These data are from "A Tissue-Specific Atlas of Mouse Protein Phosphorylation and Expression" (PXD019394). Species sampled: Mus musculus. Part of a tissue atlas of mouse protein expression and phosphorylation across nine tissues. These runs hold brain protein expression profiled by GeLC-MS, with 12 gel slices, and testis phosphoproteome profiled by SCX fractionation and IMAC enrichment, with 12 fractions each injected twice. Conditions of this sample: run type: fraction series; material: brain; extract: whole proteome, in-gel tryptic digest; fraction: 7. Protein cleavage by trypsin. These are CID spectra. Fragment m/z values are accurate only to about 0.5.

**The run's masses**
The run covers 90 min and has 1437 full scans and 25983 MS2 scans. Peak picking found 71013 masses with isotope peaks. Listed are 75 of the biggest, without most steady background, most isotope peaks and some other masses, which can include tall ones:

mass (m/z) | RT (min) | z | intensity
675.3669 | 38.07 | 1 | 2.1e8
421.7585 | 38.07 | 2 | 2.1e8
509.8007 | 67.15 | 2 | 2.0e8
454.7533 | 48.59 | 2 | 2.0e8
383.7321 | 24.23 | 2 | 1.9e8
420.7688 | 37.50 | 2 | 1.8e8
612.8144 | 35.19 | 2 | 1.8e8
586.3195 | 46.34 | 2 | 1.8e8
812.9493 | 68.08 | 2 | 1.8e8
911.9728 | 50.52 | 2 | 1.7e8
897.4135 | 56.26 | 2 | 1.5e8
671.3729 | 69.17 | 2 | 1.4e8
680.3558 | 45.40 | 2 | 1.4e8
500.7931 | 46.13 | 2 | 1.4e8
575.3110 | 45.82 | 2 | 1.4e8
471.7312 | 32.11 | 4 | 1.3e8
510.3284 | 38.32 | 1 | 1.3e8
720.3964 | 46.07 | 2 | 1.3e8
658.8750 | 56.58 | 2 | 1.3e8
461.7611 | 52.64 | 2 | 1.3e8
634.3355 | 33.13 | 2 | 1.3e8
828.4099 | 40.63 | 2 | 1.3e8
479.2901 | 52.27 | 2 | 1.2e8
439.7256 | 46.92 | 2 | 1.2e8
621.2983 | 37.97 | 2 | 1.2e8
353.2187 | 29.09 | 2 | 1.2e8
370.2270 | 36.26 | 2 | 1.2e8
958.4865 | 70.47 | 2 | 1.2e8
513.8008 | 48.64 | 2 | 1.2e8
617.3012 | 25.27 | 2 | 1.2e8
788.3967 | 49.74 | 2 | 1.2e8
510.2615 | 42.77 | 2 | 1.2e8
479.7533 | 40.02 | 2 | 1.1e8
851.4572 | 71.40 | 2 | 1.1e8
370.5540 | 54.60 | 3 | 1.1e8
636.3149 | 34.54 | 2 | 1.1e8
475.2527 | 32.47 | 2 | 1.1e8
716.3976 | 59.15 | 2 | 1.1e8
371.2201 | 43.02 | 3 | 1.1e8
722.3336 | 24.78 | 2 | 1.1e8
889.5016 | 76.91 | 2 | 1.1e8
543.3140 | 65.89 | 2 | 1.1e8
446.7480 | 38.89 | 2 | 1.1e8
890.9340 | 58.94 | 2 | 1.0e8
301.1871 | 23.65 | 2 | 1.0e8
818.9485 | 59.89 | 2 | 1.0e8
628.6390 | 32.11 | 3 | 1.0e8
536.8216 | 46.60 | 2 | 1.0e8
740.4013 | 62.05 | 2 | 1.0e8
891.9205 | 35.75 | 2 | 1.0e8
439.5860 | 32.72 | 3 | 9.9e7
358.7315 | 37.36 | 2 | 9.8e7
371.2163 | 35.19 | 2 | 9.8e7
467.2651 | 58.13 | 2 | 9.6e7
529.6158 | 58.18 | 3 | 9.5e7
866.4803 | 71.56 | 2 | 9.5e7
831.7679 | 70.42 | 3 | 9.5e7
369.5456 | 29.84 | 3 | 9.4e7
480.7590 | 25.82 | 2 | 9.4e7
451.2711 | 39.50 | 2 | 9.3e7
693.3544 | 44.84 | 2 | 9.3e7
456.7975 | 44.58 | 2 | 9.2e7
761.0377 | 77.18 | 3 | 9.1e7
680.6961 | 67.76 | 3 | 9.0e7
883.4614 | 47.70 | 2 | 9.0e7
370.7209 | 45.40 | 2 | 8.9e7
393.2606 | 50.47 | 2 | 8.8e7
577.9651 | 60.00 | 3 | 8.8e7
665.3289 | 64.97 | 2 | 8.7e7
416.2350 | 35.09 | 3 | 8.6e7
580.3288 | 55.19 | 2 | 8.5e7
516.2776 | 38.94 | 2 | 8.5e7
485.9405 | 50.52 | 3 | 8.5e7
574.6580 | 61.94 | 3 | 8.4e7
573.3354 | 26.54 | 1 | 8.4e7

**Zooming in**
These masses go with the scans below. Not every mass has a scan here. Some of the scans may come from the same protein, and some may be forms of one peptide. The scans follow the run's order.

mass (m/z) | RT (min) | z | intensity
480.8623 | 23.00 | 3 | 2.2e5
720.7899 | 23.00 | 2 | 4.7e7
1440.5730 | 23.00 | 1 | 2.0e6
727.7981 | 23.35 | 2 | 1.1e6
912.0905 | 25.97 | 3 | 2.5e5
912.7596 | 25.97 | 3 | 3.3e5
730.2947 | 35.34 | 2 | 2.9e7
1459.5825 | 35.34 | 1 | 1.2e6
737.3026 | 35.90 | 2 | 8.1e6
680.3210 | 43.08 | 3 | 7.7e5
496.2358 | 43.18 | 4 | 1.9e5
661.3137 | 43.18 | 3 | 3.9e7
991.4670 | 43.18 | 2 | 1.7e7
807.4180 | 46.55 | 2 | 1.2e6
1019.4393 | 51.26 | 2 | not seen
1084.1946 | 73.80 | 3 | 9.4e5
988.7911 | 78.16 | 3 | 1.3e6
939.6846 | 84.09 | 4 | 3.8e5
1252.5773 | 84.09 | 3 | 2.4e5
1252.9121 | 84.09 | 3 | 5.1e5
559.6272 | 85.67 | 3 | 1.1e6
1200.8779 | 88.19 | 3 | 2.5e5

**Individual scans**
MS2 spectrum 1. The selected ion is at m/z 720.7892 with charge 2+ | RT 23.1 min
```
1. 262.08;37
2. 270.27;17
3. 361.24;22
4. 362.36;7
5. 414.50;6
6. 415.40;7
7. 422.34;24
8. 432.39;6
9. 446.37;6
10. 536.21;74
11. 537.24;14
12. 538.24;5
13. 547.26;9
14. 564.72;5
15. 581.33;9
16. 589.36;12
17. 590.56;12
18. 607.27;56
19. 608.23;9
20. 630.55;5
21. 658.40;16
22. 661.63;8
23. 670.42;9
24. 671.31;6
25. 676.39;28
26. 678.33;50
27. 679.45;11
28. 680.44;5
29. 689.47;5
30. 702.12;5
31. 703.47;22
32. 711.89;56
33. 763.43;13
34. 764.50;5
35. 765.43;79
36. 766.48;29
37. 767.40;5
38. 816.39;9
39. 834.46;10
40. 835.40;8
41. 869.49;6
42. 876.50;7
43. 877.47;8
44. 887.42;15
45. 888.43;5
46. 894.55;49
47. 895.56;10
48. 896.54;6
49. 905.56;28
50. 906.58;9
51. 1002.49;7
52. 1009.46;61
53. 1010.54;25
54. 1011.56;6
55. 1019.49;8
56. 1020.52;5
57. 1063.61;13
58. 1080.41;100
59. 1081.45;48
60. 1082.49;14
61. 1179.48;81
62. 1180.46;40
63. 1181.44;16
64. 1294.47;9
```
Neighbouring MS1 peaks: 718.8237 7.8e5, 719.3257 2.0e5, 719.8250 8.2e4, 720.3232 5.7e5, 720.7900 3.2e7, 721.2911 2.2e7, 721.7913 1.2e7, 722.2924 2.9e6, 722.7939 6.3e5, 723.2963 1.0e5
Matched peaks:
- y3, 422.34
- y4, 536.21
- y5, 607.27
- y6, 678.33
- y7, 765.43
- y8, 894.55
- y9, 1009.46
- y10, 1080.41
- y12^2+, 670.42
- b3, 361.24
- b4, 432.39
- b5, 547.26
- b6, 676.39
- b7, 763.43
- b8, 834.46
- b9, 905.56
- b10, 1019.49
- b12, 1294.47
- y5-H2O, 589.36
- y8-H2O, 876.50
- b6-H2O, 658.40
- b8-H2O, 816.39
- b9-H2O, 887.42
- b10-NH3, 1002.49
- b2 or y2, 262.08
- y11 or b11, 1179.48
- precursor-H2O^2+, 711.89
- b3 13C, 362.36
- y4 13C, 537.24
- y5 13C, 608.23
- y6 13C, 679.45
- b7 13C, 764.50
- y7 13C, 766.48
- b9-H2O 13C, 888.43
- y8 13C, 895.56
- b9 13C, 906.58
- y9 13C, 1010.54
- b10 13C, 1020.52
- y10 13C, 1081.45
Top hit: TC(+57.02)VADESAANC(+57.02)DK
Probability: 99%
From: Albumin (Alb, P07724)

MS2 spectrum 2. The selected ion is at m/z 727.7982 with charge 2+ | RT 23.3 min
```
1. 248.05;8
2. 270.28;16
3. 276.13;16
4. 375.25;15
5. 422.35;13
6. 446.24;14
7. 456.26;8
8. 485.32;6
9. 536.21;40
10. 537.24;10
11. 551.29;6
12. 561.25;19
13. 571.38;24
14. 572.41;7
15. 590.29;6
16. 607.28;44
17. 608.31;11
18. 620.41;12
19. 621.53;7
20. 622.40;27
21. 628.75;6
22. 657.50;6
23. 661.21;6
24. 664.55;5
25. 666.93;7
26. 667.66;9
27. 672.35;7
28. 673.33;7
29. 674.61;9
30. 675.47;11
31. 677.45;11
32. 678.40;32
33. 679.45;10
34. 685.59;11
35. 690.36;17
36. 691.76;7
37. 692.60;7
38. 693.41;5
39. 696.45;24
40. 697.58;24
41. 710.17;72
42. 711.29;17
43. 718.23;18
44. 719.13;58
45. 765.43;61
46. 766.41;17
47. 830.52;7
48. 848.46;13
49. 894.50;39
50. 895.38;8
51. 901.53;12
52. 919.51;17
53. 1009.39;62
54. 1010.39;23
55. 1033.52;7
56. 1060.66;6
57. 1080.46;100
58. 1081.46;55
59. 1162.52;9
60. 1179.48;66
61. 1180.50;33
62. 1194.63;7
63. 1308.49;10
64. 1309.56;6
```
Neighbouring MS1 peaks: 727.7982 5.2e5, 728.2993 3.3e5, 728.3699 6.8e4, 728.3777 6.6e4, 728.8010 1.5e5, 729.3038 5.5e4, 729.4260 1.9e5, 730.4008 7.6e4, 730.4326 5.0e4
Relative to scan 1, this peptide measures about 14.02 Da heavier. Recurring here: scan 1's y3, y4, y5, y6, y7, y8, y9 and y10. Moved by the same mass: that scan's b3 to 375.25, b4 to 446.24, b5 to 561.25, b6 to 690.36, b8 to 848.46.
Matched peaks:
- y3, 422.35
- y4, 536.21
- y5, 607.28
- y6, 678.40
- y7, 765.43
- y8, 894.50
- y9, 1009.39
- y10, 1080.46
- y11, 1179.48
- y12^2+, 677.45
- b2, 276.13
- b3, 375.25
- b4, 446.24
- b5, 561.25
- b6, 690.36
- b8, 848.46
- b9, 919.51
- b10, 1033.52
- b12, 1308.49
- y6-NH3, 661.21
- y11-NH3, 1162.52
- b6-H2O, 672.35
- a2, 248.05
- precursor-H2O^2+, 719.13
- y4 13C, 537.24
- y5 13C, 608.31
- y6 13C, 679.45
- y7 13C, 766.41
- y8 13C, 895.38
- y9 13C, 1010.39
- y10 13C, 1081.46
- y11 13C, 1180.50
- b12 13C, 1309.56
Top hit: TC(+71.04)VADESAANC(+57.02)DK
Probability: 90%
From: Albumin (Alb, P07724)

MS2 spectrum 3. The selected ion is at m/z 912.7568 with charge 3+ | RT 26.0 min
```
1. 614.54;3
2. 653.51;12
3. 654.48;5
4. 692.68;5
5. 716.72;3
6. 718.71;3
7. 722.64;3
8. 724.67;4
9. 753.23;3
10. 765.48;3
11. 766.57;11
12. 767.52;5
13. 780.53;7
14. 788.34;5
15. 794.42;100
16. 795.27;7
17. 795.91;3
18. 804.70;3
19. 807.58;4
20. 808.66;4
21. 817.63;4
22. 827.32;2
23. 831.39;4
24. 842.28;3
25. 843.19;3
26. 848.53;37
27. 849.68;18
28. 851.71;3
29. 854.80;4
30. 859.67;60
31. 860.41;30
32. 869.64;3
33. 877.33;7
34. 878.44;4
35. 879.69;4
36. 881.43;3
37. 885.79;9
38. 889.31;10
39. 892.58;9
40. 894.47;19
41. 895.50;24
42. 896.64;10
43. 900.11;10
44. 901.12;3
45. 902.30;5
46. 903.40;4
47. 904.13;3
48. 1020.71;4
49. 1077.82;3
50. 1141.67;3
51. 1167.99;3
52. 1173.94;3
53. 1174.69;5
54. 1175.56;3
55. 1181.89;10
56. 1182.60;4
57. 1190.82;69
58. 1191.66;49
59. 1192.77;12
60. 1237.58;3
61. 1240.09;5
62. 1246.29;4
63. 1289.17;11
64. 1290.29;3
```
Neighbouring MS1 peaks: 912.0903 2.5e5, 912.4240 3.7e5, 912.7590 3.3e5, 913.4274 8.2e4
Matched peaks:
- y12, 1174.69
- y24^2+, 1190.82
- y24^3+, 794.42
- y25^2+, 1240.09
- y26^3+, 859.67
- b25^2+ or y24-H2O^2+, 1181.89
Top hit: ASPVPEDHAEAAGAEQGGESTEGNAKPK as its M+2 isotope
Probability: 75%
Alternatives: ASPVPEDHAEAAGAEQGGESTEGN(+0.98)AKPK as its M+1 isotope (confidence 10%); ASPVPEDHAEAAGAEQ(+0.98)GGESTEGNAKPK as its M+1 isotope (confidence 5%)
From: Opioid growth factor receptor-like protein 1 (Ogfrl1, Q8VE52)

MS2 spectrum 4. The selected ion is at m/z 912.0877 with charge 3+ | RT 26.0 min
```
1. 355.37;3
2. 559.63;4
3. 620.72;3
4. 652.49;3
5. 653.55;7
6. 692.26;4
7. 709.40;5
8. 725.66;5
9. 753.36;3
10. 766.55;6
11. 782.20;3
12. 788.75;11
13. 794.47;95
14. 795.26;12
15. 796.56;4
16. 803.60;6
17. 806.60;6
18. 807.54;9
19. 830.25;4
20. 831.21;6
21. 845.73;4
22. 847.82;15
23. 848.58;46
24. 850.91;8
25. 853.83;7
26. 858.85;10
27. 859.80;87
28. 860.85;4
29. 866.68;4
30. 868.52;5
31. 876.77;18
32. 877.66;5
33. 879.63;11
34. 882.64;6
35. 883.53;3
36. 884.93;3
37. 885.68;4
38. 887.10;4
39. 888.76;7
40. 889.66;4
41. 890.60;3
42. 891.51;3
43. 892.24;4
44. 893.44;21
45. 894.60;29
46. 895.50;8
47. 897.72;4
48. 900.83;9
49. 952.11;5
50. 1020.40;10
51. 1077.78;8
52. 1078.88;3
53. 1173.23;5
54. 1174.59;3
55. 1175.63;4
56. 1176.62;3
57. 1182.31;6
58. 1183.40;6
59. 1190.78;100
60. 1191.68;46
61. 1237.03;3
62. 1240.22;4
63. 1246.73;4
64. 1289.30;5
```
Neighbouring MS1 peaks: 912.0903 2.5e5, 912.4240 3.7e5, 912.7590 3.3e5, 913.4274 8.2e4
Matched peaks:
- y12, 1174.59
- y21^2+, 1020.40
- y24^2+, 1190.78
- y24^3+, 794.47
- y25^2+, 1240.22
- y26^3+, 859.80
- b12, 1175.63
- b19-H2O^2+, 893.44
- b12 13C, 1176.62
Top hit: ASPVPEDHAEAAGAEQGGESTEGNAKPK
Probability: 90%
From: Opioid growth factor receptor-like protein 1 (Ogfrl1, Q8VE52)

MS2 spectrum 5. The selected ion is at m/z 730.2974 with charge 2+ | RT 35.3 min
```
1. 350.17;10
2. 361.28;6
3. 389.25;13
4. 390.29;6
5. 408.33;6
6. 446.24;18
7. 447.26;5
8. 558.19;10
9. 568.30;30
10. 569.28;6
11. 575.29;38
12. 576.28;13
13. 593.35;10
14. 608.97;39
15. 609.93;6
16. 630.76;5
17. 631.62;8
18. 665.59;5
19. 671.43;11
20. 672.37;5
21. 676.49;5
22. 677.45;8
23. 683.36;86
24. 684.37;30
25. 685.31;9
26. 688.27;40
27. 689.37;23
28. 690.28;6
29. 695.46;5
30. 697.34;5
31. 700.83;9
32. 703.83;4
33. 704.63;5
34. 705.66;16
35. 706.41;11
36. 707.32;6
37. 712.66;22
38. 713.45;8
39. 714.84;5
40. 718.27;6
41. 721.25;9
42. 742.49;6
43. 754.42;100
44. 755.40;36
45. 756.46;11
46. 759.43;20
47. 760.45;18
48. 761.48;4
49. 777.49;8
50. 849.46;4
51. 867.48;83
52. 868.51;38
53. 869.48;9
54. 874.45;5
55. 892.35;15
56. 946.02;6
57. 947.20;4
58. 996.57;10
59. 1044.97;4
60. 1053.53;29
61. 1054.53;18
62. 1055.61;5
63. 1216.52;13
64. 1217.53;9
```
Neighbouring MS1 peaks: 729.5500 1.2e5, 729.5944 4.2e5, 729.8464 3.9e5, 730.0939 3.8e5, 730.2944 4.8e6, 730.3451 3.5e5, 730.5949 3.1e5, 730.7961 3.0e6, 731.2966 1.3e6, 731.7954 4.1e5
Matched peaks:
- y3, 408.33
- y4, 568.30
- y5, 683.36
- y6, 754.42
- y7, 867.48
- y8, 996.57
- y9, 1053.53
- y10, 1216.52
- y10^2+, 608.97
- b5, 593.35
- b6, 706.41
- b7, 777.49
- b8, 892.35
- y7-H2O, 849.46
- b3-H2O, 389.25
- b4-H2O, 446.24
- b5-H2O, 575.29
- b7-H2O, 759.43
- b8-H2O, 874.45
- precursor-H2O^2+, 721.25
- y4 13C, 569.28
- y5 13C, 684.37
- b6 13C, 707.32
- y6 13C, 755.40
- y7 13C, 868.51
- y9 13C, 1054.53
- y10 13C, 1217.53
Top hit: ENYGELADC(+57.02)C(+57.02)TK
Probability: 99%
From: Albumin (Alb, P07724)

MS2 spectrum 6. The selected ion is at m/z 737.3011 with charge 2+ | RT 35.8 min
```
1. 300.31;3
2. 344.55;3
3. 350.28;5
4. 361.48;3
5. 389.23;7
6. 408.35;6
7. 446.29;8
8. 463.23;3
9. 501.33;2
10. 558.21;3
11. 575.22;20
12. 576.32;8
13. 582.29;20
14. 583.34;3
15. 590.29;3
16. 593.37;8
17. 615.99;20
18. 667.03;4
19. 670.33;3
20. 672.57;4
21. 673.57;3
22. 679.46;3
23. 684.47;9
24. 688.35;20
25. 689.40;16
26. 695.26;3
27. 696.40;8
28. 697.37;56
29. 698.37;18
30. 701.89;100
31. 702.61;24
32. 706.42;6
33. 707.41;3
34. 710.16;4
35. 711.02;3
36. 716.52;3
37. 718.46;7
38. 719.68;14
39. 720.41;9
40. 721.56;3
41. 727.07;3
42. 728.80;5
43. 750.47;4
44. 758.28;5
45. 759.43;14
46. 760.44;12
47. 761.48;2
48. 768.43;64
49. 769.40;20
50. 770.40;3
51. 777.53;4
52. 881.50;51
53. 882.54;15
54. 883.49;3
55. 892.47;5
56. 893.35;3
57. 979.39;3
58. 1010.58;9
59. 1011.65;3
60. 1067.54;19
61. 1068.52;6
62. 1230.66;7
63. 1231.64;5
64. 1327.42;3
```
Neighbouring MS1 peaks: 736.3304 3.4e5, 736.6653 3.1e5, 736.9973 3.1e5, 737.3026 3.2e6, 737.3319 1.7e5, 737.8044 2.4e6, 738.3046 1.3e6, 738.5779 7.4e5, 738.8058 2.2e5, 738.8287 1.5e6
Relative to scan 5, this peptide measures about 14.01 Da heavier. Shared peaks include scan 5's b5, b6, b7, b8 and y3. Shifted by that mass: that scan's y4 to 582.29, y5 to 697.37, y6 to 768.43, y7 to 881.50, y8 to 1010.58.
Matched peaks:
- y3, 408.35
- y4, 582.29
- y5, 697.37
- y6, 768.43
- y7, 881.50
- y8, 1010.58
- y9, 1067.54
- y10, 1230.66
- y10^2+, 615.99
- b5, 593.37
- b6, 706.42
- b7, 777.53
- b8, 892.47
- y6-H2O, 750.47
- b3-H2O, 389.23
- b4-H2O, 446.29
- b5-H2O, 575.22
- b6-H2O, 688.35
- b7-H2O, 759.43
- y4 13C, 583.34
- y5 13C, 698.37
- b6 13C, 707.41
- y6 13C, 769.40
- y7 13C, 882.54
- b8 13C, 893.35
- y8 13C, 1011.65
- y9 13C, 1068.52
- y10 13C, 1231.64
Top hit: ENYGELADC(+71.04)C(+57.02)TK
Probability: 90%
From: Albumin (Alb, P07724)

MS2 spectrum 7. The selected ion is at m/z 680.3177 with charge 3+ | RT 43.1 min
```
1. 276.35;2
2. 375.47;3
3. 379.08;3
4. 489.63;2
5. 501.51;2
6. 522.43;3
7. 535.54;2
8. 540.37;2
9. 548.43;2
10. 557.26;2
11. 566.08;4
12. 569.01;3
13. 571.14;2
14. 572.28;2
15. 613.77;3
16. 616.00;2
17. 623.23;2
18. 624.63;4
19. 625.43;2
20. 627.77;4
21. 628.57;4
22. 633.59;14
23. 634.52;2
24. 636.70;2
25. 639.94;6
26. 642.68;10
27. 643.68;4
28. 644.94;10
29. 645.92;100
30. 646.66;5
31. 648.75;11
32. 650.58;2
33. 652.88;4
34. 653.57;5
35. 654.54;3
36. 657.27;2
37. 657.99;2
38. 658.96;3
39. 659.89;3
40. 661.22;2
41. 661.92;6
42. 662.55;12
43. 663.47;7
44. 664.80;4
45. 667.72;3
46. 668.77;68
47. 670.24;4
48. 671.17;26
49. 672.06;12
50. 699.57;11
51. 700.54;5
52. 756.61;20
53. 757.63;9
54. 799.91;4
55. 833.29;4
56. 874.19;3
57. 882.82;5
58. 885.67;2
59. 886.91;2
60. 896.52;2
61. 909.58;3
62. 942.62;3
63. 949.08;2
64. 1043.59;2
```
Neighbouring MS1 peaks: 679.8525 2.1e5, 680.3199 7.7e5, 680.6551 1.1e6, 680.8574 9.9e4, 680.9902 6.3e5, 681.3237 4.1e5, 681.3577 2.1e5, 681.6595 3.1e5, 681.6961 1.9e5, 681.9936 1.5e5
Matched peaks:
- y6, 699.57
- y7, 756.61
- y8, 942.62
- y9, 1043.59
- y9^2+, 522.43
- b11^2+, 642.68
- b12^2+, 671.17
- y6 13C, 700.54
- y7 13C, 757.63
Top hit: AADKDTC(+57.02)FSTE(+57.02)GPNLVTR
Probability: 60%
From: Albumin (Alb, P07724), if the peptide is right

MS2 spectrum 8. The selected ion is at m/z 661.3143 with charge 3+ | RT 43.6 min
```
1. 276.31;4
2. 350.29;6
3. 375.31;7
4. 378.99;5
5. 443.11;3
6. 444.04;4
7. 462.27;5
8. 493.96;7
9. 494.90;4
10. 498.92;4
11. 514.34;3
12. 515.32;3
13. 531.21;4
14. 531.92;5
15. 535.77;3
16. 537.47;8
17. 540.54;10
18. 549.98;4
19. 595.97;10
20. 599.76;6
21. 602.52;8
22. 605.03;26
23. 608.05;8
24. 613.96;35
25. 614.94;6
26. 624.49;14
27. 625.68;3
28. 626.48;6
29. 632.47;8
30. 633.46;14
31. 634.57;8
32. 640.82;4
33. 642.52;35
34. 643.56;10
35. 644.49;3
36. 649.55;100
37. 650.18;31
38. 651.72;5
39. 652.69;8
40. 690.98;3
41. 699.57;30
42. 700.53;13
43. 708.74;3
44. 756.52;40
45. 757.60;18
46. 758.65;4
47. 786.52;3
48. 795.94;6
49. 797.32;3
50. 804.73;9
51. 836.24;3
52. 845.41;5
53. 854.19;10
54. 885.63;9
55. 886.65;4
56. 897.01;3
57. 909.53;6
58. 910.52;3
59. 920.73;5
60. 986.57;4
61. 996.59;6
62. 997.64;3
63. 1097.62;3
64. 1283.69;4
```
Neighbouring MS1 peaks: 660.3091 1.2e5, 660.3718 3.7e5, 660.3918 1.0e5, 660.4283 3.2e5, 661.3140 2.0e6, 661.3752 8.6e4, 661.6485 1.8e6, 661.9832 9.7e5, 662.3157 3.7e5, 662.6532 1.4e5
Matched peaks:
- y2, 276.31
- y3, 375.31
- y5, 602.52
- y6, 699.57
- y6^2+, 350.29
- y7, 756.52
- y7^2+, 378.99
- y8, 885.63
- y9, 986.57
- y9^2+, 493.96
- y10^2+, 537.47
- y16^2+, 920.73
- b8, 909.53
- b9, 996.59
- b9^2+, 498.92
- b10, 1097.62
- b11^2+, 613.96
- b12, 1283.69
- b12^2+, 642.52
- b15^2+, 804.73
- b10-H2O^2+, 540.54
- b11-H2O^2+, 605.03
- b12-H2O^2+, 633.46
- b16^2+ or y15-H2O^2+, 854.19
- y6 13C, 700.53
- y7 13C, 757.60
- y8 13C, 886.65
- b8 13C, 910.52
- b9 13C, 997.64
Top hit: AADKDTC(+57.02)FSTEGPNLVTR
Probability: 99%
From: Albumin (Alb, P07724)

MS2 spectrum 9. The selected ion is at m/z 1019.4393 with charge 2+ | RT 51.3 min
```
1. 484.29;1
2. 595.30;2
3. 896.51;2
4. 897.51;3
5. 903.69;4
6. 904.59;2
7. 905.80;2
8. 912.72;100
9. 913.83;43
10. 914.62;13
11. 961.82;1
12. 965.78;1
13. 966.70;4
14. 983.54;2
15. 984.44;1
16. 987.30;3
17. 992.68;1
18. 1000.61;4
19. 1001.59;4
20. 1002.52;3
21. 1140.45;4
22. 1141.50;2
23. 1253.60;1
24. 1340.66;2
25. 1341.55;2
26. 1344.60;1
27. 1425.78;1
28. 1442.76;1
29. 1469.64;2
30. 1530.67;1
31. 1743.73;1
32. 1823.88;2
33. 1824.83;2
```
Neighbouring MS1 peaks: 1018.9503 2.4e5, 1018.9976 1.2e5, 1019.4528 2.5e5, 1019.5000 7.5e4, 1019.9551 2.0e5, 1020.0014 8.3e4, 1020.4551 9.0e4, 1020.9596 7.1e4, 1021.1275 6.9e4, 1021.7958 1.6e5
Matched peaks:
- y5, 595.30
- y8, 896.51
- y10, 1140.45
- y12, 1340.66
- y16^2+, 912.72
- b8, 897.51
- b10, 1141.50
- b16, 1743.73
- y12 13C, 1341.55
Top hit: NVPQEESLEDSDVDADFK as its M+1 isotope
Probability: 85%
From: Importin subunit alpha-4 (Kpna3, O35344)

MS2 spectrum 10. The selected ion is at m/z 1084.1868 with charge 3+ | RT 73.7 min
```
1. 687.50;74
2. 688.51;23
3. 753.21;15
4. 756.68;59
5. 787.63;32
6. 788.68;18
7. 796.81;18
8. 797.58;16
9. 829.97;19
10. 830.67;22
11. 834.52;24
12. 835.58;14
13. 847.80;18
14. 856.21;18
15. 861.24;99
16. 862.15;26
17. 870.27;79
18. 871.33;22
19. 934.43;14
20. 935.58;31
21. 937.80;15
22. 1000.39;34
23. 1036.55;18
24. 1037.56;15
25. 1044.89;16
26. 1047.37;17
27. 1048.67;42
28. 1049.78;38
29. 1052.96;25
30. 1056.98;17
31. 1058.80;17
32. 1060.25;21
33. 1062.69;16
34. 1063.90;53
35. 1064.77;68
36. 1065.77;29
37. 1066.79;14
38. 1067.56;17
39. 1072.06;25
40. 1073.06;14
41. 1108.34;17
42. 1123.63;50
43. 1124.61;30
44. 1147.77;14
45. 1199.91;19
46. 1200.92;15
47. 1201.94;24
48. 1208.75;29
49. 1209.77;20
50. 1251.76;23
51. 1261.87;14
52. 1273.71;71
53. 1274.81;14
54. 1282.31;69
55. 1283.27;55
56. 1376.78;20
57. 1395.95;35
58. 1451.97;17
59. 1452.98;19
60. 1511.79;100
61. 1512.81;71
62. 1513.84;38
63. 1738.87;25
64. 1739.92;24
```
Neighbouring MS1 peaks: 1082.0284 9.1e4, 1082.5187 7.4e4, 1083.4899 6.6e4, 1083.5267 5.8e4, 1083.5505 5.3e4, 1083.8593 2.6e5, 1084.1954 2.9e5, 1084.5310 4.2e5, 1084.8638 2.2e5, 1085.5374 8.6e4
Matched peaks:
- y6, 687.50
- y7, 834.52
- y8, 935.58
- y9, 1036.55
- y10, 1123.63
- y11, 1251.76
- y13, 1511.79
- y13^2+, 756.68
- y14^2+, 829.97
- y18^2+, 1052.96
- b7, 934.43
- b10, 1261.87
- b11, 1376.78
- b13^2+, 796.81
- b14^2+, 870.27
- b16^2+, 1000.39
- b17^2+, 1064.77
- b18^2+, 1108.34
- b23^2+, 1395.95
- b21-H2O^2+, 1273.71
- y6 13C, 688.51
- y7 13C, 835.58
- y10 13C, 1124.61
- y13 13C, 1512.81
Top hit: FNVLHWHIVDDQ(+0.98)SFPYQSTTFPELSNK
Probability: 80%
Alternatives: FN(+0.98)VLHWHIVDDQSFPYQSTTFPELSNK (confidence 10%)
From: Beta-hexosaminidase subunit beta (Hexb, P20060)

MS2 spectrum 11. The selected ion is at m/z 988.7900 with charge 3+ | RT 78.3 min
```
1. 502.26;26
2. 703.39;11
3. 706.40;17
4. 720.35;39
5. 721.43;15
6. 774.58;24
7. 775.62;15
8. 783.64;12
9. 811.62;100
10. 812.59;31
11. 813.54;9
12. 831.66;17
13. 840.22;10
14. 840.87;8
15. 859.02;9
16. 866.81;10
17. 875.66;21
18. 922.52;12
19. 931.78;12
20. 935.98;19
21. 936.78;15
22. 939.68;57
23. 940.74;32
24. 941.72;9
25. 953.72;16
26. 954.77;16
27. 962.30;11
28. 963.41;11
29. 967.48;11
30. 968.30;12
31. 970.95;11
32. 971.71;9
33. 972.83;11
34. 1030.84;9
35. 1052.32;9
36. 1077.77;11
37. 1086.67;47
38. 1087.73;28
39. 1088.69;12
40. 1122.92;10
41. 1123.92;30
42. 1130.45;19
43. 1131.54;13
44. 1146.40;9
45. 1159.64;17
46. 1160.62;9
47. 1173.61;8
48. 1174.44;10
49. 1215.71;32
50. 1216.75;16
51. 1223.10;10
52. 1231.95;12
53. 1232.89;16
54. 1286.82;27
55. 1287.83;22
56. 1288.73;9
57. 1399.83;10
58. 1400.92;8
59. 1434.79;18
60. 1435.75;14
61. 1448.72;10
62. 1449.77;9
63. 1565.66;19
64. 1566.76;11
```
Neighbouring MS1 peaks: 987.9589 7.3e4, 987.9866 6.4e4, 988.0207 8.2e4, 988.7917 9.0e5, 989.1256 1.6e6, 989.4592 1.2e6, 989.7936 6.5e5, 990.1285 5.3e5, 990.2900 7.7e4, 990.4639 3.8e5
Matched peaks:
- y4, 502.26
- y7, 811.62
- y8, 939.68
- y9, 1086.67
- y10, 1215.71
- y11, 1286.82
- y12, 1399.83
- b6, 720.35
- b14, 1565.66
- b14^2+, 783.64
- b15^2+, 840.22
- b16^2+, 875.66
- b19^2+, 1077.77
- y8-NH3, 922.52
- b6-NH3, 703.39
- b9-H2O, 967.48
- b14-H2O^2+, 774.58
- b21-H2O^2+, 1173.61
- b6 13C, 721.43
- y7 13C, 812.59
- y8 13C, 940.74
- y9 13C, 1087.73
- y10 13C, 1216.75
- y11 13C, 1287.83
- y12 13C, 1400.92
- b14 13C, 1566.76
Top hit: C(+71.04)C(+57.02)AEANPPAC(+57.02)YGTVLAEFQPLVEEPK
Probability: 35%
From: Albumin (Alb, P07724), if the peptide is right

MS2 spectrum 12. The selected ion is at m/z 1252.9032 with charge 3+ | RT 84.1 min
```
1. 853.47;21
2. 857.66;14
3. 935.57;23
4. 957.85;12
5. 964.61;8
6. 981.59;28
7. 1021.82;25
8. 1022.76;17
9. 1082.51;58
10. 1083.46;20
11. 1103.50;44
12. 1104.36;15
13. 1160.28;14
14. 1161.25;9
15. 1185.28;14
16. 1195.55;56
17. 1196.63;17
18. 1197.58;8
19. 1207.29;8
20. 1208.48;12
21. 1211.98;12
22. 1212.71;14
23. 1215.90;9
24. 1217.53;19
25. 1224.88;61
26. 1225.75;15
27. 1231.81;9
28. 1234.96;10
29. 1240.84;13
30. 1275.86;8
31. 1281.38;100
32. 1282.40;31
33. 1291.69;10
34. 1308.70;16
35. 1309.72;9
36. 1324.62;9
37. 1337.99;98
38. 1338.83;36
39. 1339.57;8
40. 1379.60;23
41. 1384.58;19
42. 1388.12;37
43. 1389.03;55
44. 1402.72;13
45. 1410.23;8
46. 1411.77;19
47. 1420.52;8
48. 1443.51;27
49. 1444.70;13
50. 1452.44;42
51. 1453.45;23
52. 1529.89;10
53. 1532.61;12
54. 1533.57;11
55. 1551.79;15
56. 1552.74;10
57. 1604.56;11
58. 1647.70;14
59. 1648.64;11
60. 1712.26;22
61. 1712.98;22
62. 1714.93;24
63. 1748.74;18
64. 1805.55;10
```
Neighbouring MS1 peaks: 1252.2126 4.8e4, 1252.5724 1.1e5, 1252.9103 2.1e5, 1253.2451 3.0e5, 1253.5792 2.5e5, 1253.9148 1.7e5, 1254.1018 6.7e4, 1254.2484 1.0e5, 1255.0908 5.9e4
Matched peaks:
- y7, 853.47
- y8, 981.59
- y9, 1082.51
- y10, 1195.55
- y11, 1308.70
- y13, 1551.79
- y14, 1714.93
- y23^2+, 1411.77
- b7, 935.57
- b13^2+, 857.66
- b15^2+, 957.85
- b17^2+, 1103.50
- b19^2+, 1224.88
- b21^2+, 1337.99
- b22^2+, 1389.03
- b27^2+, 1712.98
- b28^2+, 1748.74
- y11-NH3, 1291.69
- y12-NH3, 1420.52
- y9 13C, 1083.46
- y10 13C, 1196.63
- y11 13C, 1309.72
- y13 13C, 1552.74
Top hit: RHPYFYAPELLYYAEQ(+0.98)YNEILTQC(+57.02)C(+57.02)AEADK
Probability: 70%
Alternatives: RHPYFYAPELLYYAEQYN(+0.98)EILTQC(+57.02)C(+57.02)AEADK (confidence 15%)
From: Albumin (Alb, P07724)

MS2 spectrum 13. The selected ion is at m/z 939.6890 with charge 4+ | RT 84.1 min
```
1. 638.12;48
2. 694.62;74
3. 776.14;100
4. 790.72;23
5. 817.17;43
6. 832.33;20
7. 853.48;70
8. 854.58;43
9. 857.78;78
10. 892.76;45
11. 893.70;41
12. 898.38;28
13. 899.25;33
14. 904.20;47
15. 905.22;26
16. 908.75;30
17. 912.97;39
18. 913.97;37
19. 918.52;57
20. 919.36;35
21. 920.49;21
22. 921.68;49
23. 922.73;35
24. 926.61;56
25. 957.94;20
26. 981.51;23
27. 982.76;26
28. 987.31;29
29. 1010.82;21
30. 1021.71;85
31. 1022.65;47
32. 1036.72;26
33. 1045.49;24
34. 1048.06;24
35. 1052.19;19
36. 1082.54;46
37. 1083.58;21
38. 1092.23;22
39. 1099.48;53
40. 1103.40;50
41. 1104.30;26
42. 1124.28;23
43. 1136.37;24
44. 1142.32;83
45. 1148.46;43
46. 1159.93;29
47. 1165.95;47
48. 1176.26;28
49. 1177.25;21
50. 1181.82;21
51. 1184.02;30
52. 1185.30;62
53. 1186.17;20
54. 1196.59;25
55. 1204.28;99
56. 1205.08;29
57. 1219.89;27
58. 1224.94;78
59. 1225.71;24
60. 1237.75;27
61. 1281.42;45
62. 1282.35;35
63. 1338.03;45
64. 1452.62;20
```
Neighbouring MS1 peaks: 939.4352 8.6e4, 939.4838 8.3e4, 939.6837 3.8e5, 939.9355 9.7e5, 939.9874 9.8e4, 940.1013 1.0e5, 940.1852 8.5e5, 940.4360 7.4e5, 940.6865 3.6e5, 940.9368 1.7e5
Matched peaks:
- y7, 853.48
- y8, 981.51
- y9, 1082.54
- y19^2+, 1185.30
- b11^2+, 694.62
- b12^2+, 776.14
- b15^2+, 957.94
- b16^2+, 1021.71
- b19^2+, 1224.94
- b20^2+, 1281.42
- b21^2+, 1338.03
- b23^2+, 1452.62
- y18^2+ or b17^2+, 1103.40
- y7 13C, 854.58
- y9 13C, 1083.58
Top hit: RHPYFYAPELLYYAEQYNEILTQC(+57.02)C(+57.02)AEADK
Probability: 90%
From: Albumin (Alb, P07724)

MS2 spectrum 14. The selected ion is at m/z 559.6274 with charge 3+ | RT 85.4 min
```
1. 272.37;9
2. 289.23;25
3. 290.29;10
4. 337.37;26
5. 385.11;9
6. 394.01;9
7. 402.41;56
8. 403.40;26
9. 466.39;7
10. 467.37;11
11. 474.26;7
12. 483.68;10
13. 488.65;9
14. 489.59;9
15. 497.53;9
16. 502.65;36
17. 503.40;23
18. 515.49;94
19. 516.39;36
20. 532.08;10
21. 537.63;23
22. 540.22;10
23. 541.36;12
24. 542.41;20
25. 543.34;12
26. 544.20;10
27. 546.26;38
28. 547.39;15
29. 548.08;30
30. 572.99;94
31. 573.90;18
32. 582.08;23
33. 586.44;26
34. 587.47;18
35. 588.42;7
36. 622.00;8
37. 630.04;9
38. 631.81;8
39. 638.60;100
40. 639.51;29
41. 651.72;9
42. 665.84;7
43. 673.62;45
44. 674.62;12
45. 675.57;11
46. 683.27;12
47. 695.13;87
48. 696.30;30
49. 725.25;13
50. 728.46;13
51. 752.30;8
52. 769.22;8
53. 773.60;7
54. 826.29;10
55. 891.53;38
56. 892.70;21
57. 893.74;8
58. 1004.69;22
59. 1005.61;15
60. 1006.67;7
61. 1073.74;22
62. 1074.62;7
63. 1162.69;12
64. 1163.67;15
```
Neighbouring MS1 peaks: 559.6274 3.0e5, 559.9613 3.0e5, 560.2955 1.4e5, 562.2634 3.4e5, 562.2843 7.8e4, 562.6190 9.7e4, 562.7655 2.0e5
Matched peaks:
- y2, 289.23
- y3, 402.41
- y4, 515.49
- y5, 586.44
- y6, 673.62
- y6^2+, 337.37
- y7^2+, 394.01
- b6, 728.46
- b7, 891.53
- b8, 1004.69
- b8^2+, 502.65
- b9^2+, 546.26
- b10, 1162.69
- b10^2+, 582.08
- b11^2+, 638.60
- b12^2+, 695.13
- b13^2+, 752.30
- y2-NH3, 272.37
- y4-H2O, 497.53
- y13-H2O^2+, 773.60
- b9-H2O^2+, 537.63
- b10-H2O^2+, 572.99
- y4 13C, 516.39
- y6 13C, 674.62
- b7 13C, 892.70
- b8 13C, 1005.61
Top hit: LPC(+71.04)VEDYLSAILNR
Probability: 70%
From: Albumin (Alb, P07724), if the peptide is right

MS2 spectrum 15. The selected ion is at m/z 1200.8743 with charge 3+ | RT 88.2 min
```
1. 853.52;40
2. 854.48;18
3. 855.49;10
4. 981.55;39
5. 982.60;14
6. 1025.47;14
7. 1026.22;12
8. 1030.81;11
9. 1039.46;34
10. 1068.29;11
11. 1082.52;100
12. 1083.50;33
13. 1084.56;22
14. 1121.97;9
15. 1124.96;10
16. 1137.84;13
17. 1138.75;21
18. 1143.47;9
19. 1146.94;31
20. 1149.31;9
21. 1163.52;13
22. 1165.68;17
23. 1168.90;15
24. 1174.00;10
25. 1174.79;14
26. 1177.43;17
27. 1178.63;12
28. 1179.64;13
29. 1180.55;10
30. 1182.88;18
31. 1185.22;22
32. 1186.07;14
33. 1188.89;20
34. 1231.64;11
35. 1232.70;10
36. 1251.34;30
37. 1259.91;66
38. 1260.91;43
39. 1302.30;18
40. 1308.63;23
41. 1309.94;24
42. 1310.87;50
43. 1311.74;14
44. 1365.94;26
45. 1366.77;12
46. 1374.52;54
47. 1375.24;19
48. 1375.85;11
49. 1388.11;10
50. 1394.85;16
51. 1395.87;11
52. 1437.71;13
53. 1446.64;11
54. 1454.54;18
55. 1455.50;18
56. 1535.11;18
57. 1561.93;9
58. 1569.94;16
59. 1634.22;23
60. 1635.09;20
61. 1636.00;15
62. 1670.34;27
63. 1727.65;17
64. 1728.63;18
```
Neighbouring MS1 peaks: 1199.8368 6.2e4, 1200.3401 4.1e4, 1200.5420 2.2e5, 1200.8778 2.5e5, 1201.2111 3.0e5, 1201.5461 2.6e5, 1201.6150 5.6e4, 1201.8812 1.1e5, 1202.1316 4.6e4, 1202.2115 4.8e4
Matched peaks:
- y7, 853.52
- y8, 981.55
- y9, 1082.52
- y11, 1308.63
- y12, 1437.71
- b10, 1231.64
- b11, 1394.85
- b16^2+, 1025.47
- b18^2+, 1146.94
- b20^2+, 1259.91
- b21^2+, 1310.87
- b22^2+, 1374.52
- b24^2+, 1535.11
- b27^2+, 1670.34
- b20-H2O^2+, 1251.34
- b22-H2O^2+, 1365.94
- y7 13C, 854.48
- y8 13C, 982.60
- y9 13C, 1083.50
- b10 13C, 1232.70
- b11 13C, 1395.87
Top hit: HPYFYAPELLYYAEQ(+0.98)YNEILTQC(+57.02)C(+57.02)AEADK
Probability: 40%
Alternatives: HPYFYAPELLYYAEQYN(+0.98)EILTQC(+57.02)C(+57.02)AEADK (confidence 20%); HPYFYAPELLYYAEQYNEILTQC(+57.02)C(+57.02)AEADK as its M+1 isotope (confidence 20%)
From: Albumin (Alb, P07724), if the peptide is right

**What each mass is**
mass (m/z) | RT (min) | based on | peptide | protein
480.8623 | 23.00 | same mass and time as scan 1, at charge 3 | TC(+57.02)VADESAANC(+57.02)DK | Alb
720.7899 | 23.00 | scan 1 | TC(+57.02)VADESAANC(+57.02)DK | Alb
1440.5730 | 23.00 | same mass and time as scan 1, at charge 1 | TC(+57.02)VADESAANC(+57.02)DK | Alb
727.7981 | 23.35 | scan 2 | TC(+71.04)VADESAANC(+57.02)DK | Alb
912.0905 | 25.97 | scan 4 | ASPVPEDHAEAAGAEQGGESTEGNAKPK | Ogfrl1
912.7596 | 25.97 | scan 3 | ASPVPEDHAEAAGAEQGGESTEGNAKPK as its M+2 isotope (uncertain) | Ogfrl1
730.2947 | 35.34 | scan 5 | ENYGELADC(+57.02)C(+57.02)TK | Alb
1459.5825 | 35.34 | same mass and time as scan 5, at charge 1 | ENYGELADC(+57.02)C(+57.02)TK | Alb
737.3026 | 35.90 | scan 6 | ENYGELADC(+71.04)C(+57.02)TK | Alb
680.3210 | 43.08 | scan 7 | AADKDTC(+57.02)FSTE(+57.02)GPNLVTR (uncertain) | Alb, if the peptide is right
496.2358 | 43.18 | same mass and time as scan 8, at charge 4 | AADKDTC(+57.02)FSTEGPNLVTR | Alb
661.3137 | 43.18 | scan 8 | AADKDTC(+57.02)FSTEGPNLVTR | Alb
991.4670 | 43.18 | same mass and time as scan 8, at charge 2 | AADKDTC(+57.02)FSTEGPNLVTR | Alb
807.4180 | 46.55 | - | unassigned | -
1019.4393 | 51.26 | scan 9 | NVPQEESLEDSDVDADFK as its M+1 isotope | Kpna3
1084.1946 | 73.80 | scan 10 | FNVLHWHIVDDQ(+0.98)SFPYQSTTFPELSNK (site uncertain) | Hexb
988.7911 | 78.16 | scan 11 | C(+71.04)C(+57.02)AEANPPAC(+57.02)YGTVLAEFQPLVEEPK (only a guess) | Alb, if the peptide is right
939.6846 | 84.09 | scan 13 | RHPYFYAPELLYYAEQYNEILTQC(+57.02)C(+57.02)AEADK | Alb
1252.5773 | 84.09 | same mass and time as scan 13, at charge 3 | RHPYFYAPELLYYAEQYNEILTQC(+57.02)C(+57.02)AEADK | Alb
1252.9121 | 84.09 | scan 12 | RHPYFYAPELLYYAEQ(+0.98)YNEILTQC(+57.02)C(+57.02)AEADK (site uncertain) | Alb
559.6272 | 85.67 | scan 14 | LPC(+71.04)VEDYLSAILNR (uncertain) | Alb, if the peptide is right
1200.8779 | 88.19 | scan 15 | HPYFYAPELLYYAEQ(+0.98)YNEILTQC(+57.02)C(+57.02)AEADK (only a guess) | Alb, if the peptide is right

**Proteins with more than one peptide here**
- Scans 1, 2, 5, 6, 8, 12 and 13: 4 peptides of Albumin (Alb, P07724). These scans cover residues 76-88, 106-117, 169-198 and 585-602 of its 608 residues. Scans 7, 11, 14 and 15 may belong here too.